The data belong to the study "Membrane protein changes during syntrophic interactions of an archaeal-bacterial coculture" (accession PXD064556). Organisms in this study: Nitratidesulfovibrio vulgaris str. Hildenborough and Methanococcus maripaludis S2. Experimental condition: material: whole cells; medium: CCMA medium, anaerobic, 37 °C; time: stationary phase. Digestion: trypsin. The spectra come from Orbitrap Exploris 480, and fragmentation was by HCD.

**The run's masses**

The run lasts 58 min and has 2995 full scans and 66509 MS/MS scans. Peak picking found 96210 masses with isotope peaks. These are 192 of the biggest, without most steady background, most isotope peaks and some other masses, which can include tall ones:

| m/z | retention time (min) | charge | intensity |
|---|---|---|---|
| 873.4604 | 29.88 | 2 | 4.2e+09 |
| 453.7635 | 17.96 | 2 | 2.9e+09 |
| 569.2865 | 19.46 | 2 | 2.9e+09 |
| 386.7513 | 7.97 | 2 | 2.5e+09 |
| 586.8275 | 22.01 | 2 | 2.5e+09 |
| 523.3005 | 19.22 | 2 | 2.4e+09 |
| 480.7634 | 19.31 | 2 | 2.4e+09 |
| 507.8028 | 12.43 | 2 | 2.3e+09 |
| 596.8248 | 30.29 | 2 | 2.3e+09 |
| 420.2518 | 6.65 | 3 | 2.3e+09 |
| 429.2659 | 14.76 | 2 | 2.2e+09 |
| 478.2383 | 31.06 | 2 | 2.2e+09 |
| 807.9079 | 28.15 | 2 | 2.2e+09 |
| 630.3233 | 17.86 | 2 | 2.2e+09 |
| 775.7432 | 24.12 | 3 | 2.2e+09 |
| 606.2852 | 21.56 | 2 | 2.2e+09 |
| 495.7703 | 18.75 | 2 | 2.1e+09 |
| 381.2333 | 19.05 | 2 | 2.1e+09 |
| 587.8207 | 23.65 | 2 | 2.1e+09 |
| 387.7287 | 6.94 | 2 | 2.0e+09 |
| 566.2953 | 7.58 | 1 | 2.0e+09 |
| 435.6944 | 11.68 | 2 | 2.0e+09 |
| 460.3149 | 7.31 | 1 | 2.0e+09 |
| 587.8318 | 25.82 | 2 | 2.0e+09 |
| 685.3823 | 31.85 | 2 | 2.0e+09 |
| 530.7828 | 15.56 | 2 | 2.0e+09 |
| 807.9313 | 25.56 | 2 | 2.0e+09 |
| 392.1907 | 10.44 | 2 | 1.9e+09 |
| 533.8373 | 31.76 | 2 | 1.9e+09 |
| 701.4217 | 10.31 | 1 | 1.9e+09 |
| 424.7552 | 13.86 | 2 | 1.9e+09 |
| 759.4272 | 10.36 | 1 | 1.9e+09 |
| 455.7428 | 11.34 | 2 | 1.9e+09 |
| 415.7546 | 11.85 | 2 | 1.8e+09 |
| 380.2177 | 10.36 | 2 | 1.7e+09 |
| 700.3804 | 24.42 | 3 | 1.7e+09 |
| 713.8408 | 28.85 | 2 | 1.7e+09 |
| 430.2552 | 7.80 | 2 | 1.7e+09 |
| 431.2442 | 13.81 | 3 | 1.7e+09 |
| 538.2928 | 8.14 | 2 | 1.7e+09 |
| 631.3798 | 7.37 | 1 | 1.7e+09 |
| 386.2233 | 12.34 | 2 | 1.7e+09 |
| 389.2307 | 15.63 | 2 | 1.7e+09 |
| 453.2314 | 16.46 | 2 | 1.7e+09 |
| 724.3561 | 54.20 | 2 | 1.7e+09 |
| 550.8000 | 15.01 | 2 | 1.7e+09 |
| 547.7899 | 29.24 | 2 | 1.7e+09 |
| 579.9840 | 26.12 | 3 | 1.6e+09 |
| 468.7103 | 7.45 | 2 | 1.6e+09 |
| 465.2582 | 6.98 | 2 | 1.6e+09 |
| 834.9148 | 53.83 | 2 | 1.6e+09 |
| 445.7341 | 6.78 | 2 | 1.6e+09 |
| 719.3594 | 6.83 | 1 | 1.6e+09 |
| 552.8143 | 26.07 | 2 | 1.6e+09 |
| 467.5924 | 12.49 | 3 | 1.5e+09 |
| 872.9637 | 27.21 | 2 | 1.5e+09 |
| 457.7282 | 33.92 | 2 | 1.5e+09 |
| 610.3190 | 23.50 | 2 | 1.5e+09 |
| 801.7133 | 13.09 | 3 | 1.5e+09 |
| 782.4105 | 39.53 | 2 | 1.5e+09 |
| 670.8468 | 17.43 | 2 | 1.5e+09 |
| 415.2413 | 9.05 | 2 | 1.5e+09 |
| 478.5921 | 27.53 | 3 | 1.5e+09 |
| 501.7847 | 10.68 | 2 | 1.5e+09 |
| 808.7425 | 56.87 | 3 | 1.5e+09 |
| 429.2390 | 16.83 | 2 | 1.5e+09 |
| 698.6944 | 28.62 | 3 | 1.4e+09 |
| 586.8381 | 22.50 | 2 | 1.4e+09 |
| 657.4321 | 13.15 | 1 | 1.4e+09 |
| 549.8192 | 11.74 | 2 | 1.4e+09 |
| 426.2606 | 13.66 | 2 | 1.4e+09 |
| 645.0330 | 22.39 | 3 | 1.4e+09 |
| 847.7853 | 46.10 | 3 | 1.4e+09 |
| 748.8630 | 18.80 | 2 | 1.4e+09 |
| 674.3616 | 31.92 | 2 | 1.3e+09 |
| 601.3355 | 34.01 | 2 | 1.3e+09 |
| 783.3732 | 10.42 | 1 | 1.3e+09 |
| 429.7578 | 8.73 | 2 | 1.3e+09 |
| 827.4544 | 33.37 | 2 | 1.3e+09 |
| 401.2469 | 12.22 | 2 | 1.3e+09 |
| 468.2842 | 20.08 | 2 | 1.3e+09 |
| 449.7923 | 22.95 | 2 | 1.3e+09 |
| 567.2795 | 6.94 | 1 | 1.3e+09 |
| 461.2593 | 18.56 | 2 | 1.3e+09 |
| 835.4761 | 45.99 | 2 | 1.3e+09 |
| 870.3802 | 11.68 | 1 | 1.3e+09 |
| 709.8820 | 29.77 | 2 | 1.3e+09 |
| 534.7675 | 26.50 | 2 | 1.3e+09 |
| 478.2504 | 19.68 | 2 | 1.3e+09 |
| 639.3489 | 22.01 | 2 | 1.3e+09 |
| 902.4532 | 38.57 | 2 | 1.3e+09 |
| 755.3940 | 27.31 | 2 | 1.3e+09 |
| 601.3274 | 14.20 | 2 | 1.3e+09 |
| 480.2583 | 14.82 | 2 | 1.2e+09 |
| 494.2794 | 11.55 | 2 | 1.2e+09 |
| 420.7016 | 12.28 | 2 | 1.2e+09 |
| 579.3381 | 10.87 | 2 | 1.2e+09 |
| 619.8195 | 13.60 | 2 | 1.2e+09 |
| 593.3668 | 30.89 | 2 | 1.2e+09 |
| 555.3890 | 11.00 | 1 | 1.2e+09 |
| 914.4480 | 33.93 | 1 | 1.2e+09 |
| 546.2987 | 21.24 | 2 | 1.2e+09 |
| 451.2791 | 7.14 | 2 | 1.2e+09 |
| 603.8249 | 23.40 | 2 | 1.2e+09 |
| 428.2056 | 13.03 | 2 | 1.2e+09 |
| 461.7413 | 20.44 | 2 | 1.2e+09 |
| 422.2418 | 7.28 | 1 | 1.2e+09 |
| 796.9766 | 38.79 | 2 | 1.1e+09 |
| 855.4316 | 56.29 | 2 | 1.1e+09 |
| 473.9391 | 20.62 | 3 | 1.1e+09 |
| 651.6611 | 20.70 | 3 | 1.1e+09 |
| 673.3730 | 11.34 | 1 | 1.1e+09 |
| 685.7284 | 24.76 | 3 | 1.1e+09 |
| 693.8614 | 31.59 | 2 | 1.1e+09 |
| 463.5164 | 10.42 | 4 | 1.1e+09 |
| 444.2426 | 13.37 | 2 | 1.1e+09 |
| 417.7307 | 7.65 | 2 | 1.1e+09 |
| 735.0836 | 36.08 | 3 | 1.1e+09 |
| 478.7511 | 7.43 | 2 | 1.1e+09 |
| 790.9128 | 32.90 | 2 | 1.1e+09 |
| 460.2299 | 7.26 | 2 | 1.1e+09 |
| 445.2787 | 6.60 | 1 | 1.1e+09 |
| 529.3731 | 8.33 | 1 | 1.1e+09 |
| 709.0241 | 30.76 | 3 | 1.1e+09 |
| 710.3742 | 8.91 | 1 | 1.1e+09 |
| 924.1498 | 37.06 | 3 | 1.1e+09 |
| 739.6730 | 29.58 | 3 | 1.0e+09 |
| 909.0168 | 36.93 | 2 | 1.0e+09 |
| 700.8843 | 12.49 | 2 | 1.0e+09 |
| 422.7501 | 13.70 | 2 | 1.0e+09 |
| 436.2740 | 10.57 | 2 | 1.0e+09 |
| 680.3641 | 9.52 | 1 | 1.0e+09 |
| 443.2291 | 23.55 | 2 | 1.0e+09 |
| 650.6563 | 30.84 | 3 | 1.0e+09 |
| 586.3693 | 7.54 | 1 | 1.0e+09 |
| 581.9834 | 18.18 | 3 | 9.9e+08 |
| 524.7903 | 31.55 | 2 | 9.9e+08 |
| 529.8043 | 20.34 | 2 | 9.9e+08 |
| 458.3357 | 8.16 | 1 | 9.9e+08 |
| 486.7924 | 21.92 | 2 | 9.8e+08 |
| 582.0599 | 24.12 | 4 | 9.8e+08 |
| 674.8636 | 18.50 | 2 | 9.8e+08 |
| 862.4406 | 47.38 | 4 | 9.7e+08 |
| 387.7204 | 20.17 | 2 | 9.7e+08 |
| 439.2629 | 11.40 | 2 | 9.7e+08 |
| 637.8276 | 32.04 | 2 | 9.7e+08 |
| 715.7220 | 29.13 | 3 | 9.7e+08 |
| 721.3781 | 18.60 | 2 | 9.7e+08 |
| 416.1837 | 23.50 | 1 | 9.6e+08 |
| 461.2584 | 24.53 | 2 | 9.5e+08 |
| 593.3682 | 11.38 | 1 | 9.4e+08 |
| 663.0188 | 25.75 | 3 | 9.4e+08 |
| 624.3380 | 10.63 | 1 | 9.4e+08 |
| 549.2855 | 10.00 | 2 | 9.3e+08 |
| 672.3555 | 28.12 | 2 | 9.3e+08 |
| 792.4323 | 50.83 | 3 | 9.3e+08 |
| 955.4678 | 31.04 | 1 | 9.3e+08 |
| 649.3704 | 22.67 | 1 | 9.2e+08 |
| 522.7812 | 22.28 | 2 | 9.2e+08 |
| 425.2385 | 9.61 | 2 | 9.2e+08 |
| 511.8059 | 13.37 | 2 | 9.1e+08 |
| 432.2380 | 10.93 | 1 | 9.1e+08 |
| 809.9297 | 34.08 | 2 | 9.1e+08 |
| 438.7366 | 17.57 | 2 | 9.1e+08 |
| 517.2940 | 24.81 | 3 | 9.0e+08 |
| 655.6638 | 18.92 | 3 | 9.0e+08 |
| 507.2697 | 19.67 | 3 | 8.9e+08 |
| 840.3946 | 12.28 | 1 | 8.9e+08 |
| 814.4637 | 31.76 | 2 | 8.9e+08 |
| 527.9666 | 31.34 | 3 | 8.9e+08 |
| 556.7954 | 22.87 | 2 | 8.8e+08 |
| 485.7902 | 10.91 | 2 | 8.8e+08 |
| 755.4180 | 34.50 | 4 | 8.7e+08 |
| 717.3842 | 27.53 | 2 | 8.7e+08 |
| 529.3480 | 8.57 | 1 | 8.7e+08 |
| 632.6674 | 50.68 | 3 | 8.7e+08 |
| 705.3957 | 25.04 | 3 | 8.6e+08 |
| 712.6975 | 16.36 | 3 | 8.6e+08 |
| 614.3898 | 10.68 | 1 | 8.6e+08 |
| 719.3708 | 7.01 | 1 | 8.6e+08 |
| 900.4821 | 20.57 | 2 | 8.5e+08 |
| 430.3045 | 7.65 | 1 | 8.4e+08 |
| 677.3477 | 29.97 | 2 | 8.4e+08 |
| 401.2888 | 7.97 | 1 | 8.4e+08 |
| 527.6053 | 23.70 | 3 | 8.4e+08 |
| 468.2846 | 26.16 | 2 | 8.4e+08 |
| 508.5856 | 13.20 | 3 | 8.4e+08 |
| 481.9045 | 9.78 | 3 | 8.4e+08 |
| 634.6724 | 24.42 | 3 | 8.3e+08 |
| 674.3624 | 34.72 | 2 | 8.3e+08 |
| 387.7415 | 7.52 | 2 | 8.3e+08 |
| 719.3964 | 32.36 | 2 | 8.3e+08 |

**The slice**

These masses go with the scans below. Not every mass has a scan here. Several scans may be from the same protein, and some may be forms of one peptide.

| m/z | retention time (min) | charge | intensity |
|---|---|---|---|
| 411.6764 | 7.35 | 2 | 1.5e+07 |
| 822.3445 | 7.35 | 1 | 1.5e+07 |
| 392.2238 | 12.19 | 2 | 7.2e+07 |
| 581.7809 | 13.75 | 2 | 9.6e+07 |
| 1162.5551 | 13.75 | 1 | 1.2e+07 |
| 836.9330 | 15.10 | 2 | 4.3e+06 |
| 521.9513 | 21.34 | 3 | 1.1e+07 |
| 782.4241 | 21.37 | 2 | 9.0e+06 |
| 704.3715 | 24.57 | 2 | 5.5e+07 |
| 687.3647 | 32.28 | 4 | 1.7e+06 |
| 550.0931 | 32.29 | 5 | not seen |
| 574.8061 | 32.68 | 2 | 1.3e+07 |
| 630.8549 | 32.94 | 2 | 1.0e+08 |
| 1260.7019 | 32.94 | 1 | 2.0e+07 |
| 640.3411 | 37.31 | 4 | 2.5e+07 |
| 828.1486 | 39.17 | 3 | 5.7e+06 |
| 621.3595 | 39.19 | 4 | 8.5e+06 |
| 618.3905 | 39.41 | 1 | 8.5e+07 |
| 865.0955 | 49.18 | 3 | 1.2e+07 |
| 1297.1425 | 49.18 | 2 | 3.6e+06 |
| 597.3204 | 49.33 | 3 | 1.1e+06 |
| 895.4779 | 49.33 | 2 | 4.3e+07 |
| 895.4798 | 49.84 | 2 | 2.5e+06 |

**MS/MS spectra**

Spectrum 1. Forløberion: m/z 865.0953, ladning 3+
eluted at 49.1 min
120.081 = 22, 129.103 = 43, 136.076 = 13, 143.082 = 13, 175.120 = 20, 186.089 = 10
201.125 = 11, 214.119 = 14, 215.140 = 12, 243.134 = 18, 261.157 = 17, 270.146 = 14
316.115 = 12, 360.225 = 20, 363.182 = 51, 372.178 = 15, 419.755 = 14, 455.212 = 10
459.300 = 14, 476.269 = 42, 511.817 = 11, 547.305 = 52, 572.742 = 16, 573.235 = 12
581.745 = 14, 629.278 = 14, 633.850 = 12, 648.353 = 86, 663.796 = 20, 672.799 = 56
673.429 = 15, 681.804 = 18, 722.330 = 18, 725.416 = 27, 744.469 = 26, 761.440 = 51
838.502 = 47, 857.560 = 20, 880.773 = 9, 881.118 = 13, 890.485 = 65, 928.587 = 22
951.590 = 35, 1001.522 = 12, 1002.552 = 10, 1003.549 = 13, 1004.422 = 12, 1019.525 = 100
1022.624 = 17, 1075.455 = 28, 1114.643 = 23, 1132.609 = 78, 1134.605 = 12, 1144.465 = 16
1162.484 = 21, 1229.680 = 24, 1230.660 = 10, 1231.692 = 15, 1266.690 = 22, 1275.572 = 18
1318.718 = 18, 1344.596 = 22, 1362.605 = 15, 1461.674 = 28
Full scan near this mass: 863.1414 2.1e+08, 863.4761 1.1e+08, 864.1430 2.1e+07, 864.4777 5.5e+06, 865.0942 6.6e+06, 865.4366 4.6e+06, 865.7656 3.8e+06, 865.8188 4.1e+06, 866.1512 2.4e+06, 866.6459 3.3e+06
Best candidate: ANTDDMREAASLSVIEELTALGMR (confidence 0.99)
From: UDP-glucose 6-dehydrogenase (ugd, Q72AT3, Nitratidesulfovibrio vulgaris)
Peak identities: 143.082 -> internal AA, 175.120 -> y1, 186.089 -> b2, 201.125 -> internal SL, 215.140 -> internal LT, 243.134 -> internal IE, 363.182 -> y3, 372.178 -> internal IEE, 476.269 -> y4, 547.305 -> y5, 572.742 -> b11-H2O²⁺, 573.235 -> b11-NH3²⁺, 581.745 -> b11²⁺, 629.278 -> b12-H2O²⁺, 648.353 -> y6, 672.799 -> b13-H2O²⁺, 681.804 -> b13²⁺, 722.330 -> b14-H2O²⁺, 761.440 -> y7, 890.485 -> y8, 1001.522 -> y9-H2O, 1004.422 -> b9, 1019.525 -> y9, 1075.455 -> b10, 1132.609 -> y10, 1144.465 -> b11-H2O, 1162.484 -> b11, 1231.692 -> y11, 1275.572 -> b12, 1318.718 -> y12, 1344.596 -> b13-H2O, 1362.605 -> b13, 1461.674 -> b14
Likely also present: MQRPLVIIAEDVDGEALATLVVNK (3+, m/z 865.48): 261.157 -> y2, 360.225 -> y3, 673.429 -> y6, 725.416 -> b6, 744.469 -> y7, 838.502 -> b7, 928.587 -> y9, 951.590 -> b8, 1022.624 -> b9, 1229.680 -> y12, 1266.690 -> b11

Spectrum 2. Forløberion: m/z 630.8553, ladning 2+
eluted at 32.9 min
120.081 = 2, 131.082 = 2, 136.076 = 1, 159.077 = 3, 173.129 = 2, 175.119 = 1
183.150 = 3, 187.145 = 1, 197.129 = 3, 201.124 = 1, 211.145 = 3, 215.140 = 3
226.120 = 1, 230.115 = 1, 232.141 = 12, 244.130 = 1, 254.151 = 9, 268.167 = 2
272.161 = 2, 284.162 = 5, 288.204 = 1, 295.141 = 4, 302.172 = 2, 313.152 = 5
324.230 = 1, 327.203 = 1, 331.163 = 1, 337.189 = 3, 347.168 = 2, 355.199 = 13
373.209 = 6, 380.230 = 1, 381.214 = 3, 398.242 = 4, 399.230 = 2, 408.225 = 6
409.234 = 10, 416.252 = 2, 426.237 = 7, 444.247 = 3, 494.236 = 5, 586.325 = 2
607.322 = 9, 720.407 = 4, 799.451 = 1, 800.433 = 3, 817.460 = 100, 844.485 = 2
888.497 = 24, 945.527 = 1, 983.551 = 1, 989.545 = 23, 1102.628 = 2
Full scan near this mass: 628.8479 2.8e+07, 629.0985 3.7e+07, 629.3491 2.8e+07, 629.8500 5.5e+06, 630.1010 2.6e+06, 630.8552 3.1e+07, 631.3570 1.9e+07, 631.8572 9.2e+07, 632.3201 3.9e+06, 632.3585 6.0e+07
Best candidate: ASLTAPILFDGR (confidence 0.99)
From: UDP-glucose 6-dehydrogenase (ugd, Q72AT3, Nitratidesulfovibrio vulgaris)
Peak identities: 120.081 -> imm. F, 131.082 -> a2, 159.077 -> b2, 173.129 -> internal SL-CO, 175.119 -> y1, 183.150 -> internal PI-CO, 187.145 -> internal LT-CO, 197.129 -> internal LT-H2O, 201.124 -> internal SL, 211.145 -> internal PI, 215.140 -> internal LT, 232.141 -> y2, 254.151 -> b3-H2O, 272.161 -> b3, 284.162 -> internal SLT-H2O, 302.172 -> internal SLT, 324.230 -> internal PIL, 347.168 -> y3, 355.199 -> b4-H2O, 373.209 -> b4, 409.234 -> y7²⁺, 416.252 -> a5, 426.237 -> b5-H2O, 444.247 -> b5, 494.236 -> y4, 586.325 -> y11-H2O²⁺, 607.322 -> y5, 720.407 -> y6, 799.451 -> y7-H2O, 800.433 -> y7-NH3, 817.460 -> y7, 888.497 -> y8, 989.545 -> y9, 1102.628 -> y10

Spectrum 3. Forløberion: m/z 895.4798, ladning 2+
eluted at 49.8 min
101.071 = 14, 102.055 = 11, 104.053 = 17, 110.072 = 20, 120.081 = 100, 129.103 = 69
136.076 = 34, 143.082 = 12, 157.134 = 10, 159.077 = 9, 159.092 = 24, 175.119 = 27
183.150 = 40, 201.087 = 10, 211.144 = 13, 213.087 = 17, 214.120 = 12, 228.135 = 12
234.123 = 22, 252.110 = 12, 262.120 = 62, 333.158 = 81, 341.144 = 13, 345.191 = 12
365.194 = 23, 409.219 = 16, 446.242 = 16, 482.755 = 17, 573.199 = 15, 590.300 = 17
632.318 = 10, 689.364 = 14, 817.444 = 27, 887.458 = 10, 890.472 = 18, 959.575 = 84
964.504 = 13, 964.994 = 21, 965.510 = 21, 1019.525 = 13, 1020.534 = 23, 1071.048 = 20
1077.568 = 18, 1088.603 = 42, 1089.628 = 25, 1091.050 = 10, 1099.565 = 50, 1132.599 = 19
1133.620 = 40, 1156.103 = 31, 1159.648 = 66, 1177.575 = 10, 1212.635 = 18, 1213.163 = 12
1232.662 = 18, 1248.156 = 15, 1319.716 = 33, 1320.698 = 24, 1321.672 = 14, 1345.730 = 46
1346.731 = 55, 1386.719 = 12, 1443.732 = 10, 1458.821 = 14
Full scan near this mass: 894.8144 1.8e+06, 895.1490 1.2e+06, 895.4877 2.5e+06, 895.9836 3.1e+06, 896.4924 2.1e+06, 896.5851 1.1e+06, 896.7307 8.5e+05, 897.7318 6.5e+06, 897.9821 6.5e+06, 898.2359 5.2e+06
Relative to scan 1, this peptide measures about 803.32 Da lighter. The peaks in common include that scan's y1, y8, y9 and y10.
Best candidate: EAASLSVIEELTALGMR (confidence 0.90)
From: UDP-glucose 6-dehydrogenase (ugd, Q72AT3, Nitratidesulfovibrio vulgaris)
Peak identities: 102.055 -> a1, 104.053 -> imm. M, 175.119 -> y1, 201.087 -> b2, 341.144 -> b4-H2O, 890.472 -> y8, 1019.525 -> y9, 1132.599 -> y10

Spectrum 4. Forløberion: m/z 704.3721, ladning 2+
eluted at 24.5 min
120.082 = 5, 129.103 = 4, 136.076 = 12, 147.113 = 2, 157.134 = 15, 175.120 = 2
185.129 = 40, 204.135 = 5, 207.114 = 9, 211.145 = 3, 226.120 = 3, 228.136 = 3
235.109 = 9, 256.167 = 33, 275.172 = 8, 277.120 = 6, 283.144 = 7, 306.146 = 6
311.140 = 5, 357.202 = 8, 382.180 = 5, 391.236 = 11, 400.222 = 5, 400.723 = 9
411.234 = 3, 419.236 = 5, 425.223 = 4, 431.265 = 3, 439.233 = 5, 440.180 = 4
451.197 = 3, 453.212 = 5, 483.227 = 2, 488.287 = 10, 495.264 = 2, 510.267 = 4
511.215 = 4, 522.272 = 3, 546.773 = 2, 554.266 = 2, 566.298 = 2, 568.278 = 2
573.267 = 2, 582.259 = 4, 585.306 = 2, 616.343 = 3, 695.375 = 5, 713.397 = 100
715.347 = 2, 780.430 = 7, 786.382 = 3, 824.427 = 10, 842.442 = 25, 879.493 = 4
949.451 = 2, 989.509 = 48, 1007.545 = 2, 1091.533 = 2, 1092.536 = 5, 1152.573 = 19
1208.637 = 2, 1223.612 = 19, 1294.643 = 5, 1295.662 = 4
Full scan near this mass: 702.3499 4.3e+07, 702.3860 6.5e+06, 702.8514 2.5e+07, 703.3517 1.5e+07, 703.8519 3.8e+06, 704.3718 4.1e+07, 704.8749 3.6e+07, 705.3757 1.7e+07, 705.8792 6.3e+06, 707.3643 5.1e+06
Best candidate: IAAYFEPQGGVAGK (confidence 0.99)
From: UDP-glucose 6-dehydrogenase (ugd, Q72AT3, Nitratidesulfovibrio vulgaris)
Peak identities: 120.082 -> imm. F, 129.103 -> y1-H2O, 136.076 -> imm. Y, 147.113 -> y1, 157.134 -> a2, 185.129 -> b2, 204.135 -> y2, 207.114 -> internal AY-CO, 226.120 -> internal PQ, 228.136 -> internal GVA, 235.109 -> internal AY, 256.167 -> b3, 275.172 -> y3, 277.120 -> internal FE, 283.144 -> internal YF-CO, 306.146 -> internal AAY, 311.140 -> internal YF, 357.202 -> y8²⁺, 382.180 -> internal AYF, 431.265 -> y5, 439.233 -> internal PQGGV, 453.212 -> internal AAYF, 488.287 -> y6, 495.264 -> y10²⁺, 510.267 -> internal PQGGVA, 566.298 -> b5, 568.278 -> y11-NH3²⁺, 616.343 -> y7, 713.397 -> y8, 824.427 -> y9-H2O, 842.442 -> y9, 989.509 -> y10, 1152.573 -> y11, 1223.612 -> y12, 1294.643 -> y13

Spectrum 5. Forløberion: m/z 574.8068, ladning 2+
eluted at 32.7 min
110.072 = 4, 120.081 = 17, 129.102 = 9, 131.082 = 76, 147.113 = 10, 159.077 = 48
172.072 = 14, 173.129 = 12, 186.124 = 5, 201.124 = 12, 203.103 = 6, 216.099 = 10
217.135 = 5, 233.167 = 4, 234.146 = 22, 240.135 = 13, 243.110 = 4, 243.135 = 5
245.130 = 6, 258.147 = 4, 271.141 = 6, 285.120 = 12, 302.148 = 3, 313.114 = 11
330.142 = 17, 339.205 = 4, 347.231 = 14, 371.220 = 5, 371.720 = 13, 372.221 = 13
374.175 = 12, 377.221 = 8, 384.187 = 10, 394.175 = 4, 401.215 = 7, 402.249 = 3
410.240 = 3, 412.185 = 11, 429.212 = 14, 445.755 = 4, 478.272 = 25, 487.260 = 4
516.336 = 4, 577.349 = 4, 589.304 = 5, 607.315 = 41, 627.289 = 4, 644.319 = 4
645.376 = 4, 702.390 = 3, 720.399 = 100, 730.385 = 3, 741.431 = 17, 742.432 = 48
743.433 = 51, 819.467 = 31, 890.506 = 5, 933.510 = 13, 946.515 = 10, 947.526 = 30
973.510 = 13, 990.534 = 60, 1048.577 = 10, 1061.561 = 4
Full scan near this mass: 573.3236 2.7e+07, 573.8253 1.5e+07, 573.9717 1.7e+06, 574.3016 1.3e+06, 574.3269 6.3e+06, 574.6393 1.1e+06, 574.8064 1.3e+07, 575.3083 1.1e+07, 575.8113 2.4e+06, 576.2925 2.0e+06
Best candidate: SAGNVLEMLSK (confidence 0.99)
From: Proteasome assembly chaperone family protein (MMP1611, Q6LWU3, Methanococcus maripaludis)
Peak identities: 129.102 -> y1-H2O, 131.082 -> a2, 147.113 -> y1, 159.077 -> b2, 172.072 -> internal GN, 173.129 -> internal LS-CO, 201.124 -> internal LS, 216.099 -> b3, 234.146 -> y2, 243.110 -> internal AGN, 243.135 -> internal LE, 271.141 -> internal GNV, 302.148 -> a4, 313.114 -> b4-NH3, 330.142 -> b4, 347.231 -> y3, 374.175 -> internal LEM, 401.215 -> a5, 410.240 -> y7²⁺, 412.185 -> b5-NH3, 429.212 -> b5, 478.272 -> y4, 487.260 -> y9-NH3²⁺, 589.304 -> y5-H2O, 607.315 -> y5, 702.390 -> y6-H2O, 720.399 -> y6, 819.467 -> y7, 933.510 -> y8, 973.510 -> y9-NH3, 990.534 -> y9, 1061.561 -> y10

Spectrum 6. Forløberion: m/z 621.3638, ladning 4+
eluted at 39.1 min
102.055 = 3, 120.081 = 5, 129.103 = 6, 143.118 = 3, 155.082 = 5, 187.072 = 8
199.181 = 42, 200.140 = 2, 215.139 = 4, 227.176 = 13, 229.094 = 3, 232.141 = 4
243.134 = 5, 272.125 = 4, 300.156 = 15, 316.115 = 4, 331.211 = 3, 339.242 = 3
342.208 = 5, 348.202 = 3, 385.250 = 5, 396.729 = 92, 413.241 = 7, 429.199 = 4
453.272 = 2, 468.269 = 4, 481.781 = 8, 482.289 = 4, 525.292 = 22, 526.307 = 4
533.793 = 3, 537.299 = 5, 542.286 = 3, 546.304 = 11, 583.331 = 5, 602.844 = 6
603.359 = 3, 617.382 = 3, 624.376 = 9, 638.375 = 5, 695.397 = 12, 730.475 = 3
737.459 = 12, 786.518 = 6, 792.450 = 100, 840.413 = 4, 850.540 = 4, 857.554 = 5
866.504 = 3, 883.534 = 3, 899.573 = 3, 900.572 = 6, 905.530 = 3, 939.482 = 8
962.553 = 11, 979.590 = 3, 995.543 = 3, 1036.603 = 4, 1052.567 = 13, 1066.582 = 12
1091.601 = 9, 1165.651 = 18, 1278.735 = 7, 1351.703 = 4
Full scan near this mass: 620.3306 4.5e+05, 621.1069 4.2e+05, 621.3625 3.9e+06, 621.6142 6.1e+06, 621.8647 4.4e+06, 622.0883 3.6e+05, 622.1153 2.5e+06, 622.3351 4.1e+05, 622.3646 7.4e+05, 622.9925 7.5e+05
Best candidate: LIDAEPLKDAVLIEGLPGIGHVGR (confidence 0.99)
From: Proteasome assembly chaperone family protein (MMP1611, Q6LWU3, Methanococcus maripaludis)
Peak identities: 102.055 -> imm. E, 155.082 -> internal PG, 187.072 -> internal DA, 199.181 -> a2, 215.139 -> internal IE-CO, 227.176 -> b2, 232.141 -> y2, 243.134 -> internal IE, 300.156 -> internal IDA, 316.115 -> internal DAE, 331.211 -> y3, 339.242 -> internal PLK, 348.202 -> y7²⁺, 396.729 -> y8²⁺, 413.241 -> b4, 429.199 -> internal IDAE, 453.272 -> y9²⁺, 468.269 -> y4, 481.781 -> y10²⁺, 525.292 -> y5, 533.793 -> b10²⁺, 537.299 -> y11-H2O²⁺, 542.286 -> b5, 546.304 -> y11²⁺, 583.331 -> b11²⁺, 602.844 -> y12²⁺, 624.376 -> internal PLKDAV, 638.375 -> y6, 695.397 -> y7, 792.450 -> y8, 905.530 -> y9, 962.553 -> y10, 995.543 -> b9, 1066.582 -> b10, 1091.601 -> y11, 1165.651 -> b11, 1278.735 -> b12

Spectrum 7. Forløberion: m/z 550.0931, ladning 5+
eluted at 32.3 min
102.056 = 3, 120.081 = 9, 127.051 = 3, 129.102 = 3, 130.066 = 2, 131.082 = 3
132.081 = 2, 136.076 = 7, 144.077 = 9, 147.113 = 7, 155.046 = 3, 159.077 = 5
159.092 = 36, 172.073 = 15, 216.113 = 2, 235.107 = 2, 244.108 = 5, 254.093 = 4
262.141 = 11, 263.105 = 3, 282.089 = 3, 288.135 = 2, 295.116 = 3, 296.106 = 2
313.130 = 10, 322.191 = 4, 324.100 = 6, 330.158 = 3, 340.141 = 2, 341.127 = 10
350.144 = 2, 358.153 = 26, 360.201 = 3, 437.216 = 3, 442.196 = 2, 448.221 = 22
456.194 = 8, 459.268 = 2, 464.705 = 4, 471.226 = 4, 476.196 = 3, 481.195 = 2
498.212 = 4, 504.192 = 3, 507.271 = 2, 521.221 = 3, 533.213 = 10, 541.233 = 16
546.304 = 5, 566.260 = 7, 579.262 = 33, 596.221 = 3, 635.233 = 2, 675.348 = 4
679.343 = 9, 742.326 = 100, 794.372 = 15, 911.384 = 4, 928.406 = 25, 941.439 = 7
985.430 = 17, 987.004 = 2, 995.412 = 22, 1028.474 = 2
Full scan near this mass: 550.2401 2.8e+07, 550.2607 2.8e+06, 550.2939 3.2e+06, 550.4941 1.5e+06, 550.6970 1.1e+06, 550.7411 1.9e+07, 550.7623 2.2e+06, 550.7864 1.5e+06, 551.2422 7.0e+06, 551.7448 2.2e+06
Best candidate: ALIHTAHDADFKPELLEAVESVNAR (confidence 0.60); else something unlisted (confidence 0.40)
From: UDP-glucose 6-dehydrogenase (ugd, Q72AT3, Nitratidesulfovibrio vulgaris), if the peptide is right
Peak identities: 102.056 -> imm. E, 120.081 -> imm. F, 360.201 -> y3, 459.268 -> y4, 546.304 -> y5, 675.348 -> y6, 987.004 -> b18²⁺
Likely also present: NGWYMWDK (2+, m/z 550.24): 147.113 -> y1, 172.073 -> b2, 262.141 -> y2, 358.153 -> b3, 448.221 -> y3, 579.262 -> y4, 742.326 -> y5, 928.406 -> y6, 985.430 -> y7

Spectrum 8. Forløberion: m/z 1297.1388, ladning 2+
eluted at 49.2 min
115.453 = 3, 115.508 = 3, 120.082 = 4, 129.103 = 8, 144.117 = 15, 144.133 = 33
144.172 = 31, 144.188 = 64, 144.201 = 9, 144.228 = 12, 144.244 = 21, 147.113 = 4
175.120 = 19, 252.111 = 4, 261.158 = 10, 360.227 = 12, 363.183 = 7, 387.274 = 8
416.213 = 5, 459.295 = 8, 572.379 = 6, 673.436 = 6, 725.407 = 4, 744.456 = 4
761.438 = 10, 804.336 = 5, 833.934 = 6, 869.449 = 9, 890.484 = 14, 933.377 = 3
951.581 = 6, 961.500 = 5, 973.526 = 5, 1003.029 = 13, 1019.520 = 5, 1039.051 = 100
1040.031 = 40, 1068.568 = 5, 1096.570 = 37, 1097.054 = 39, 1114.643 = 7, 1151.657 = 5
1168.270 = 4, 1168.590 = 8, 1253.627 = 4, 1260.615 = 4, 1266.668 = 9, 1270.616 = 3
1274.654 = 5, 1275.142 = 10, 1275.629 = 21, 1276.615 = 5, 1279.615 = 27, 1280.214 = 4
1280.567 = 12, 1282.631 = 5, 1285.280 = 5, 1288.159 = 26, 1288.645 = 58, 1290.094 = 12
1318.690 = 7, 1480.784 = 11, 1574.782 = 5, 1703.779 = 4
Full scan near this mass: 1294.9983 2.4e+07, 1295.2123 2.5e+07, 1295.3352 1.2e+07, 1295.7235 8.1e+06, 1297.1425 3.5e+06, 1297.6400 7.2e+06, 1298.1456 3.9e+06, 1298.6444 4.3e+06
The same neutral mass as scan 1, in a different charge state and at about the same time. Recurring here: scan 1's y1, y3, y7, y8, y9 and y12.
Best candidate: ANTDDMREAASLSVIEELTALGMR (confidence 0.90)
From: UDP-glucose 6-dehydrogenase (ugd, Q72AT3, Nitratidesulfovibrio vulgaris)
Peak identities: 175.120 -> y1, 363.183 -> y3, 761.438 -> y7, 804.336 -> b7, 890.484 -> y8, 933.377 -> b8, 973.526 -> y18²⁺, 1019.520 -> y9, 1039.051 -> y19²⁺, 1096.570 -> y20²⁺, 1288.645 -> precursor-NH3²⁺, 1318.690 -> y12, 1703.779 -> b16

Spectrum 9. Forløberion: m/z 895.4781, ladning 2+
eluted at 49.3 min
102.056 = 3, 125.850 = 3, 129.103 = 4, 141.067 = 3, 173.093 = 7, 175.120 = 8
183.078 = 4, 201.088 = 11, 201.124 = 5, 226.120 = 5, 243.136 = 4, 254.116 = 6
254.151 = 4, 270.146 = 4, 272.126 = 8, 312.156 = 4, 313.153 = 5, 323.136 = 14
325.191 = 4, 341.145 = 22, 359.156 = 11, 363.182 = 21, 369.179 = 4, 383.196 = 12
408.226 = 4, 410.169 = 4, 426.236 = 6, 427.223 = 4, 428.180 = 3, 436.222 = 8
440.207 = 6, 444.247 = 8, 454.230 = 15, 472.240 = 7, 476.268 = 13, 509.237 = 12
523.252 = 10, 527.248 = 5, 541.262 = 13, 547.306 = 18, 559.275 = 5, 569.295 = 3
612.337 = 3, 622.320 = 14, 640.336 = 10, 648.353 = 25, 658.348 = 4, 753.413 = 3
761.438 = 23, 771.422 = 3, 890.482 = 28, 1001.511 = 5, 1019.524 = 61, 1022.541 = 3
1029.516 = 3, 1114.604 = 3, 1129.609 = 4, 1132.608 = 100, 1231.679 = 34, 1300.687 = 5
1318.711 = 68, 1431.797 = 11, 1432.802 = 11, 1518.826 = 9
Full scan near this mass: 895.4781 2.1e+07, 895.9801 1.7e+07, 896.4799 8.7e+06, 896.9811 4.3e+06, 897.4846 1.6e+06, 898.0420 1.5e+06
Same precursor as scan 3. Recurring here: that scan's b2, y1, y8, y9 and y10.
Best candidate: EAASLSVIEELTALGMR (confidence 0.99)
From: UDP-glucose 6-dehydrogenase (ugd, Q72AT3, Nitratidesulfovibrio vulgaris)
Peak identities: 102.056 -> a1, 173.093 -> a2, 175.120 -> y1, 183.078 -> b2-H2O, 201.088 -> b2, 201.124 -> internal SL, 243.136 -> internal IE, 254.116 -> b3-H2O, 272.126 -> b3, 341.145 -> b4-H2O, 359.156 -> b4, 363.182 -> y3, 444.247 -> a5, 454.230 -> b5-H2O, 472.240 -> b5, 476.268 -> y4, 541.262 -> b6-H2O, 547.306 -> y5, 559.275 -> b6, 640.336 -> b7-H2O, 648.353 -> y6, 658.348 -> b7, 753.413 -> b8-H2O, 761.438 -> y7, 771.422 -> b8, 890.482 -> y8, 1001.511 -> y9-H2O, 1019.524 -> y9, 1029.516 -> b10, 1114.604 -> y10-H2O, 1132.608 -> y10, 1231.679 -> y11, 1318.711 -> y12, 1431.797 -> y13, 1432.802 -> y13 iso1, 1518.826 -> y14

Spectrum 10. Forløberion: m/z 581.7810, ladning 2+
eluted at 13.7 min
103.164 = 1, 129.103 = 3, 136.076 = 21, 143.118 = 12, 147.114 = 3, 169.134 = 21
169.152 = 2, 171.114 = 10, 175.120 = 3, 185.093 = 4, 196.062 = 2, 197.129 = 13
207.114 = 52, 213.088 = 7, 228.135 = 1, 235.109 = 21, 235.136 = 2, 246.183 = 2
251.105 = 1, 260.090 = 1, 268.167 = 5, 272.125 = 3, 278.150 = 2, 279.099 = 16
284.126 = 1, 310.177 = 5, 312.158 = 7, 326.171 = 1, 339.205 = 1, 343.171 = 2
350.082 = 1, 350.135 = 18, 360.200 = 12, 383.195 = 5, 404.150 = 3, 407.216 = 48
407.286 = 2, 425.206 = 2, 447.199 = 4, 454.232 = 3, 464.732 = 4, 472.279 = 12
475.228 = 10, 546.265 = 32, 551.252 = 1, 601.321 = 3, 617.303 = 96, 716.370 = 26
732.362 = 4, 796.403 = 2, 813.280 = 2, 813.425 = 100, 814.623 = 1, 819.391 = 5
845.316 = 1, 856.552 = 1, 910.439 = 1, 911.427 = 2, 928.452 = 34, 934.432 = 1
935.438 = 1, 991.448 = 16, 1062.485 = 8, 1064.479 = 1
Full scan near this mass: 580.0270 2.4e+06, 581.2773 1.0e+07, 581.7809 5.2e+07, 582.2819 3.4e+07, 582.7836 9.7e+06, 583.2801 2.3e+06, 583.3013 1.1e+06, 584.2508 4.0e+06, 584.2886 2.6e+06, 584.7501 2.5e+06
Best candidate: AYDPVAADNAR (confidence 0.99)
From: UDP-glucose 6-dehydrogenase (ugd, Q72AT3, Nitratidesulfovibrio vulgaris)
Peak identities: 136.076 -> imm. Y, 143.118 -> internal VA-CO, 169.134 -> internal PV-CO, 171.114 -> internal VA, 175.120 -> y1, 185.093 -> internal DP-CO, 197.129 -> internal PV, 207.114 -> a2, 213.088 -> internal DP, 235.109 -> b2, 251.105 -> internal YD-CO, 268.167 -> internal PVA, 279.099 -> internal YD, 312.158 -> internal DPV, 339.205 -> internal PVAA, 343.171 -> y3-NH3, 350.135 -> b3, 360.200 -> y3, 383.195 -> internal DPVA, 407.216 -> y8²⁺, 454.232 -> internal PVAAD, 464.732 -> y9²⁺, 475.228 -> y4, 716.370 -> y7, 796.403 -> y8-NH3, 813.425 -> y8, 910.439 -> y9-H2O, 911.427 -> y9-NH3, 928.452 -> y9

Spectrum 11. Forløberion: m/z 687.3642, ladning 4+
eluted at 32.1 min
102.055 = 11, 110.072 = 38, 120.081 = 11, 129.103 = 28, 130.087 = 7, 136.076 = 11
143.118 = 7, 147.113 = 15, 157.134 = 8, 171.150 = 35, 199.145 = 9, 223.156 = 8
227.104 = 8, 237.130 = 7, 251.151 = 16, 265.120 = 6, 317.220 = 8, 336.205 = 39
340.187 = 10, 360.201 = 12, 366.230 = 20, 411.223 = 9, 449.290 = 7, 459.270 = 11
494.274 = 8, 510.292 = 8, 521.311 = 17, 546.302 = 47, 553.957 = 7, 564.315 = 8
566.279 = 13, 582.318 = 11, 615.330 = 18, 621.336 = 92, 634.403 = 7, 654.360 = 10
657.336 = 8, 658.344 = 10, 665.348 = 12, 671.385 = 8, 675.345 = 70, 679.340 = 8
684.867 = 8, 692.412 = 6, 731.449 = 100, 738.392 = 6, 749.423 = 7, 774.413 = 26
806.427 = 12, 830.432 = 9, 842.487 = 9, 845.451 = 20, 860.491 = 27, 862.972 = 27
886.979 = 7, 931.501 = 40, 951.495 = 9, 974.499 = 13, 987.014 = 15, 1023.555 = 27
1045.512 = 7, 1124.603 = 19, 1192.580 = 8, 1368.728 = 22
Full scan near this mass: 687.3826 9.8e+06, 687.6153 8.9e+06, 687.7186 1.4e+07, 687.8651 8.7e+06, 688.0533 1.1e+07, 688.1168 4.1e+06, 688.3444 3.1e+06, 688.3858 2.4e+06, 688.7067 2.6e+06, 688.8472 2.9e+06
Best candidate: ALIHTAHDADFKPELLEAVESVNAR (confidence 0.90)
From: UDP-glucose 6-dehydrogenase (ugd, Q72AT3, Nitratidesulfovibrio vulgaris)
Peak identities: 102.055 -> imm. E, 110.072 -> imm. H, 120.081 -> imm. F, 157.134 -> a2, 340.187 -> internal PEL, 360.201 -> y3, 459.270 -> y4, 546.302 -> y5, 553.957 -> b15³⁺, 582.318 -> internal PELLE, 657.336 -> y6-H2O, 658.344 -> b18³⁺, 675.345 -> y6, 774.413 -> y7, 830.432 -> b15²⁺, 845.451 -> y8, 886.979 -> b16²⁺, 951.495 -> b17²⁺, 974.499 -> y9, 987.014 -> b18²⁺, 1045.512 -> b10, 1192.580 -> b11
Likely also present: VVHLDKPFTYEPLGFGIK (3+, m/z 687.38): 147.113 -> y1, 199.145 -> b2, 317.220 -> y3, 336.205 -> b3, 449.290 -> b4, 521.311 -> y5, 564.315 -> b5, 692.412 -> b6, 731.449 -> y7, 860.491 -> y8, 1023.555 -> y9, 1124.603 -> y10, 1368.728 -> y12

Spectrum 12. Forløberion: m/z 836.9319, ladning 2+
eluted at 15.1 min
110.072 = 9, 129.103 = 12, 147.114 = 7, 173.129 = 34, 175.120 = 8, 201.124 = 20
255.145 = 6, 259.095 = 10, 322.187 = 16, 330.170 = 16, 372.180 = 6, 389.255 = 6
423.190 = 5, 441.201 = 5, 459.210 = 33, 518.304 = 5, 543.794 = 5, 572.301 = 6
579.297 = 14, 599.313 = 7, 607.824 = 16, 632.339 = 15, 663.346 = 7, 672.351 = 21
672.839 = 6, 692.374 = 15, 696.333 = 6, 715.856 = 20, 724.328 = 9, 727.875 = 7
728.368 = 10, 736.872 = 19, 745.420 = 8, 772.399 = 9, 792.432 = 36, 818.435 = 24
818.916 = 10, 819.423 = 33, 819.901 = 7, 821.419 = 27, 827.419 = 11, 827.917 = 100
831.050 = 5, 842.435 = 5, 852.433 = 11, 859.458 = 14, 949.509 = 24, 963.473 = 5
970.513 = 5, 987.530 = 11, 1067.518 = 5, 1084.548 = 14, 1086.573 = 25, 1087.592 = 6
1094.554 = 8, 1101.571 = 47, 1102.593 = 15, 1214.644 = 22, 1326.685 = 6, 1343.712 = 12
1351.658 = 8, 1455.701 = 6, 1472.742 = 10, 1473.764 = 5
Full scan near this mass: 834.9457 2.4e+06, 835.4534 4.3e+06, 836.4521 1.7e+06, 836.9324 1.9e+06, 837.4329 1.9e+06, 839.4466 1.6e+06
Best candidate: ELSEQHKELGAEFR (confidence 0.90)
From: Proteasome assembly chaperone family protein (MMP1611, Q6LWU3, Methanococcus maripaludis)
Peak identities: 110.072 -> imm. H, 175.120 -> y1, 322.187 -> y2, 330.170 -> b3, 441.201 -> b4-H2O, 459.210 -> b4, 543.794 -> y9²⁺, 579.297 -> y5, 599.313 -> y10-NH3²⁺, 607.824 -> y10²⁺, 663.346 -> y11-H2O²⁺, 672.351 -> y11²⁺, 692.374 -> y6, 696.333 -> a6, 715.856 -> y12²⁺, 724.328 -> b6, 772.399 -> y13²⁺, 821.419 -> y7, 827.917 -> precursor-H2O²⁺, 852.433 -> b7, 949.509 -> y8, 963.473 -> b8-H2O, 1086.573 -> y9, 1094.554 -> b9, 1214.644 -> y10, 1351.658 -> b12
Likely also present: SIEEINQNLNENKK (2+, m/z 836.93): 147.114 -> y1, 201.124 -> b2, 389.255 -> y3, 632.339 -> y5, 745.420 -> y6, 987.530 -> y8, 1101.571 -> y9, 1472.742 -> y12

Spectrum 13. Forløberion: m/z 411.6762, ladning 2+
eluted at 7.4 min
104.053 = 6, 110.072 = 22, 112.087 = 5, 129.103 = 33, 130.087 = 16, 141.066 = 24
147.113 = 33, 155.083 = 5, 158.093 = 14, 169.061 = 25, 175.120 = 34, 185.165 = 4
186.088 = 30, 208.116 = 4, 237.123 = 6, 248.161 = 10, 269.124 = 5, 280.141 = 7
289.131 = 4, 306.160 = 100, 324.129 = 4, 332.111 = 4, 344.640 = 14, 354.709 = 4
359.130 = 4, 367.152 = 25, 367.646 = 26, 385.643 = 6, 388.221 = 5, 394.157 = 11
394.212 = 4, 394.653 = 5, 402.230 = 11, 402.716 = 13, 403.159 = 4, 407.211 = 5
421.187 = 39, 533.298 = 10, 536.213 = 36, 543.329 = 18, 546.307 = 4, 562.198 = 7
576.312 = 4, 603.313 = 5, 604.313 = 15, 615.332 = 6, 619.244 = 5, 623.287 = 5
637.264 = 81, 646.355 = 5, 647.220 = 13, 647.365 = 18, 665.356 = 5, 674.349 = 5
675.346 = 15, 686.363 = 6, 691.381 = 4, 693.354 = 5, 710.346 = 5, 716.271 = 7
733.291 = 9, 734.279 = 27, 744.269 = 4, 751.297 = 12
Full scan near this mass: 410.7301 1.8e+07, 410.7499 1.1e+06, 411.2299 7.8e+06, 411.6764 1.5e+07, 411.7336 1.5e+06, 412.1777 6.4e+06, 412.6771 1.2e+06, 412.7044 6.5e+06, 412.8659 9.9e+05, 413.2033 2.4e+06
Best candidate: ANTDDMR (confidence 0.99)
From: UDP-glucose 6-dehydrogenase (ugd, Q72AT3, Nitratidesulfovibrio vulgaris)
Peak identities: 104.053 -> imm. M, 112.087 -> imm. R-NH3, 158.093 -> a2, 169.061 -> b2-NH3, 175.120 -> y1, 186.088 -> b2, 269.124 -> b3-H2O, 289.131 -> y2-NH3, 306.160 -> y2, 332.111 -> internal TDD, 367.152 -> y6-H2O²⁺, 367.646 -> y6-NH3²⁺, 403.159 -> precursor-NH3²⁺, 421.187 -> y3, 536.213 -> y4, 619.244 -> y5-H2O, 637.264 -> y5, 733.291 -> y6-H2O, 734.279 -> y6-NH3, 751.297 -> y6

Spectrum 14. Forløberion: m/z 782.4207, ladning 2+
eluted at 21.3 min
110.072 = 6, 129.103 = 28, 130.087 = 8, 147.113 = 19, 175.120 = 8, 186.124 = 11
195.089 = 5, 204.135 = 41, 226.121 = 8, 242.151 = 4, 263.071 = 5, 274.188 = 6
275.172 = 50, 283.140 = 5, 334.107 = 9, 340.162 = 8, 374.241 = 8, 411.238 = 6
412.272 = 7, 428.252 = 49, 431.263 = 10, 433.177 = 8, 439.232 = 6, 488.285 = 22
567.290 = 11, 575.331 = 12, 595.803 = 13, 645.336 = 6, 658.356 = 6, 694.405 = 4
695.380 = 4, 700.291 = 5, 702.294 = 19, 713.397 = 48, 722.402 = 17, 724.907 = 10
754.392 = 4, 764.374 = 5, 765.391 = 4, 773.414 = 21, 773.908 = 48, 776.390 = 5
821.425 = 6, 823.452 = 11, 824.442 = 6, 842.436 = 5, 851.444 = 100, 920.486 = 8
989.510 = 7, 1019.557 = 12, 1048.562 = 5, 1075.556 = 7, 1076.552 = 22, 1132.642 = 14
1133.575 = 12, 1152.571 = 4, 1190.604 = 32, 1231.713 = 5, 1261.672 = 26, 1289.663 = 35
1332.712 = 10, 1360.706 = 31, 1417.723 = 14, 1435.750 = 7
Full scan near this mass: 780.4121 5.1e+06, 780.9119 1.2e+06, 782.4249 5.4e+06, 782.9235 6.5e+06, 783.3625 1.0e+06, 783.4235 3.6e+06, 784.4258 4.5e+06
Relative to scan 4, this peptide measures about 156.10 Da heavier. Recurring here: that scan's y2, y3, y5, y6, y8, y9, y10 and y11. Shifted by that mass: that scan's b3 to 412.272 (b4 here), b5 to 722.402 (b6 here).
Best candidate: RIAAYFEPQGGVAGK (confidence 0.99)
From: UDP-glucose 6-dehydrogenase (ugd, Q72AT3, Nitratidesulfovibrio vulgaris)
Peak identities: 129.103 -> y1-H2O, 130.087 -> y1-NH3, 147.113 -> y1, 186.124 -> y2-H2O, 204.135 -> y2, 226.121 -> internal PQ, 275.172 -> y3, 283.140 -> internal PQG, 340.162 -> internal PQGG, 374.241 -> y4, 412.272 -> b4, 431.263 -> y5, 439.232 -> internal PQGGV, 488.285 -> y6, 567.290 -> b10²⁺, 575.331 -> b5, 595.803 -> b11²⁺, 645.336 -> b12²⁺, 694.405 -> a6, 713.397 -> y8, 722.402 -> b6, 773.414 -> precursor-H2O²⁺, 773.908 -> precursor-NH3²⁺, 823.452 -> a7, 842.436 -> y9, 851.444 -> b7, 989.510 -> y10, 1048.562 -> a9, 1076.552 -> b9, 1133.575 -> b10, 1152.571 -> y11, 1190.604 -> b11, 1261.672 -> a12, 1289.663 -> b12, 1332.712 -> a13, 1360.706 -> b13, 1417.723 -> b14

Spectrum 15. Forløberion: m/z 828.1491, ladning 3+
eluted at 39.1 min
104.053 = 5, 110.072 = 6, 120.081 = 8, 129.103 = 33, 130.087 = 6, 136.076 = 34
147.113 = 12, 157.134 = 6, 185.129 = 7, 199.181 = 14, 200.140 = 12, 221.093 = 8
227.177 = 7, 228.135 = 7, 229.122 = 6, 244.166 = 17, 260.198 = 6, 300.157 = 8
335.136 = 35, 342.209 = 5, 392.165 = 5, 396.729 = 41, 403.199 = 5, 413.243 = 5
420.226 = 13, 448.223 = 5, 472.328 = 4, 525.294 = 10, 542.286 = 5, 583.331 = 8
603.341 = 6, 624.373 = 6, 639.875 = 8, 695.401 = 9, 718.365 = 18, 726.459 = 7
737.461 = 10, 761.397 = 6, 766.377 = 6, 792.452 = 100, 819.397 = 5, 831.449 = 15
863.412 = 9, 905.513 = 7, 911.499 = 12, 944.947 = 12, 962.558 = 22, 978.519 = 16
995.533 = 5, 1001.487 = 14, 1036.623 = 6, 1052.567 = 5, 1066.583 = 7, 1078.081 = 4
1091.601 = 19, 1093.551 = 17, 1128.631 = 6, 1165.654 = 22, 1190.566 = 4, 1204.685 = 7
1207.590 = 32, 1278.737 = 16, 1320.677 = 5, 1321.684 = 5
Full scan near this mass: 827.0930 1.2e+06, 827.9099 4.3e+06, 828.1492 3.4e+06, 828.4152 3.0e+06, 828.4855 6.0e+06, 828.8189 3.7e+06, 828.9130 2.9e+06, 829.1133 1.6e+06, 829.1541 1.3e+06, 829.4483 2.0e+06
Same neutral mass as scan 6, in a different charge state and at about the same time. Shared peaks include scan 6's b11²⁺, b12, y5, y7, y8, y8²⁺, y10 and y11.
Best candidate: LIDAEPLKDAVLIEGLPGIGHVGR (confidence 0.99)
From: Proteasome assembly chaperone family protein (MMP1611, Q6LWU3, Methanococcus maripaludis)
Peak identities: 110.072 -> imm. H, 199.181 -> a2, 227.177 -> b2, 228.135 -> internal GIG, 300.157 -> internal IDA, 342.209 -> b3, 396.729 -> y8²⁺, 413.243 -> b4, 525.294 -> y5, 542.286 -> b5, 583.331 -> b11²⁺, 624.373 -> internal PLKDAV, 639.875 -> b12²⁺, 695.401 -> y7, 792.452 -> y8, 962.558 -> y10, 978.519 -> b9-NH3, 1066.583 -> b10, 1091.601 -> y11, 1128.631 -> y22²⁺, 1165.654 -> b11, 1204.685 -> y12, 1278.737 -> b12
Likely also present: YGNINDFIDDDLIK (2+, m/z 827.91): 147.113 -> y1, 221.093 -> b2, 260.198 -> y2, 335.136 -> b3, 448.223 -> b4, 603.341 -> y5, 718.365 -> y6, 831.449 -> y7, 1093.551 -> y9, 1207.590 -> y10, 1320.677 -> y11

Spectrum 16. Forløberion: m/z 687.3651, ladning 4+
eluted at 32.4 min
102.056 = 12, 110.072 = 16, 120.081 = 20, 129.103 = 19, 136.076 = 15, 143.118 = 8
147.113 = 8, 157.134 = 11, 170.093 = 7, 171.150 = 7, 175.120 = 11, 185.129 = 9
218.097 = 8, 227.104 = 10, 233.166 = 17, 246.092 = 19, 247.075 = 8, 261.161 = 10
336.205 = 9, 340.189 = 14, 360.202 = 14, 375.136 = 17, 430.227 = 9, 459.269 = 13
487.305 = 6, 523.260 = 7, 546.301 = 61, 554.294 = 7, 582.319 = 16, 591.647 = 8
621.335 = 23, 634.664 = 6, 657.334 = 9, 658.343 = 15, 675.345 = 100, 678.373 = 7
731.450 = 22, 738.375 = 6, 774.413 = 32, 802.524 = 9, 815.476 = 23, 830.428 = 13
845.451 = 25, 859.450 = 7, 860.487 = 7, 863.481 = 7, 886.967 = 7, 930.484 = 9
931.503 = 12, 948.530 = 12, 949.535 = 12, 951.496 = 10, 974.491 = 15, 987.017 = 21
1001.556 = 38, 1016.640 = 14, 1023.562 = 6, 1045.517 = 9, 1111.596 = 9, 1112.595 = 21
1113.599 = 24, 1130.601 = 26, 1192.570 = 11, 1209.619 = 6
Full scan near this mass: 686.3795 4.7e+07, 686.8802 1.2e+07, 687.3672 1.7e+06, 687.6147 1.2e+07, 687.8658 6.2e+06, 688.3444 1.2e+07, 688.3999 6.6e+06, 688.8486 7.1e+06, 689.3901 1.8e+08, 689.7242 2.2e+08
Same precursor as scan 11 and at about the same time. The peaks in common include scan 11's b18³⁺, y3, y4, y5, y6, y7, y8 and y9.
Best candidate: ALIHTAHDADFKPELLEAVESVNAR (confidence 0.99)
From: UDP-glucose 6-dehydrogenase (ugd, Q72AT3, Nitratidesulfovibrio vulgaris)
Peak identities: 102.056 -> imm. E, 110.072 -> imm. H, 120.081 -> imm. F, 157.134 -> a2, 175.120 -> y1, 185.129 -> b2, 227.104 -> internal PE, 340.189 -> internal PEL, 360.202 -> y3, 430.227 -> b8²⁺, 459.269 -> y4, 523.260 -> b10²⁺, 546.301 -> y5, 582.319 -> internal PELLE, 591.647 -> b16³⁺, 634.664 -> b17³⁺, 657.334 -> y6-H2O, 658.343 -> b18³⁺, 675.345 -> y6, 774.413 -> y7, 830.428 -> b15²⁺, 845.451 -> y8, 859.450 -> b8, 886.967 -> b16²⁺, 930.484 -> b9, 951.496 -> b17²⁺, 974.491 -> y9, 987.017 -> b18²⁺, 1045.517 -> b10, 1192.570 -> b11
Likely also present: VVHLDKPFTYEPLGFGIK (3+, m/z 687.38): 147.113 -> y1, 336.205 -> b3, 731.450 -> y7, 860.487 -> y8, 1023.562 -> y9

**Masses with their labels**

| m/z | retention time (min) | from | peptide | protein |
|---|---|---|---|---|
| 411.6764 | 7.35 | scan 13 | ANTDDMR | ugd |
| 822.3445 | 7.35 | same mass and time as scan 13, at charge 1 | ANTDDMR | ugd |
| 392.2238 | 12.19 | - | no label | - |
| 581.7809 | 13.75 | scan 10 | AYDPVAADNAR | ugd |
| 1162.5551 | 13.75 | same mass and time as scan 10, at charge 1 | AYDPVAADNAR | ugd |
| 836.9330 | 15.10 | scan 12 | ELSEQHKELGAEFR | Proteasome assembly chaperone family protein (Q6LWU3) |
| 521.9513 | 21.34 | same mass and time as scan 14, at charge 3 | RIAAYFEPQGGVAGK | ugd |
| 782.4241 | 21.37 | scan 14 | RIAAYFEPQGGVAGK | ugd |
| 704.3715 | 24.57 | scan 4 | IAAYFEPQGGVAGK | ugd |
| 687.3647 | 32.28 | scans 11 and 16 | ALIHTAHDADFKPELLEAVESVNAR | ugd |
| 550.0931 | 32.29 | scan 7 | ALIHTAHDADFKPELLEAVESVNAR (uncertain) | ugd, if the peptide is right |
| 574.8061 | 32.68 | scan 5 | SAGNVLEMLSK | Proteasome assembly chaperone family protein (Q6LWU3) |
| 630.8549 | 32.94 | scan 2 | ASLTAPILFDGR | ugd |
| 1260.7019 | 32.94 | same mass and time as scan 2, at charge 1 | ASLTAPILFDGR | ugd |
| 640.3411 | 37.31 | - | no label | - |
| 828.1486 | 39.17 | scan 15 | LIDAEPLKDAVLIEGLPGIGHVGR | Proteasome assembly chaperone family protein (Q6LWU3) |
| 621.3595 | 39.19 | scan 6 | LIDAEPLKDAVLIEGLPGIGHVGR | Proteasome assembly chaperone family protein (Q6LWU3) |
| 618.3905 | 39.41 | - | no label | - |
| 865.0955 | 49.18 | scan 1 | ANTDDMREAASLSVIEELTALGMR | ugd |
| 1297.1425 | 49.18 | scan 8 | ANTDDMREAASLSVIEELTALGMR | ugd |
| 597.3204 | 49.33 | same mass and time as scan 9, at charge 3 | EAASLSVIEELTALGMR | ugd |
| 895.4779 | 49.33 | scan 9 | EAASLSVIEELTALGMR | ugd |
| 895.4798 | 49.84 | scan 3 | EAASLSVIEELTALGMR | ugd |

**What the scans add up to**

- Scans 1, 2, 3, 4, 8, 9, 10, 11, 13, 14 and 16: 8 peptides of UDP-glucose 6-dehydrogenase (ugd, Q72AT3, Nitratidesulfovibrio vulgaris). These scans cover residues 273-297, 305-319, 330-353, 356-366 and 410-421 of its 445 residues. Scan 7 may belong here too.
- Scans 5, 6, 12 and 15: 3 peptides of Proteasome assembly chaperone family protein (MMP1611, Q6LWU3, Methanococcus maripaludis). These scans cover residues 9-32, 142-155 and 195-205 of its 250 residues.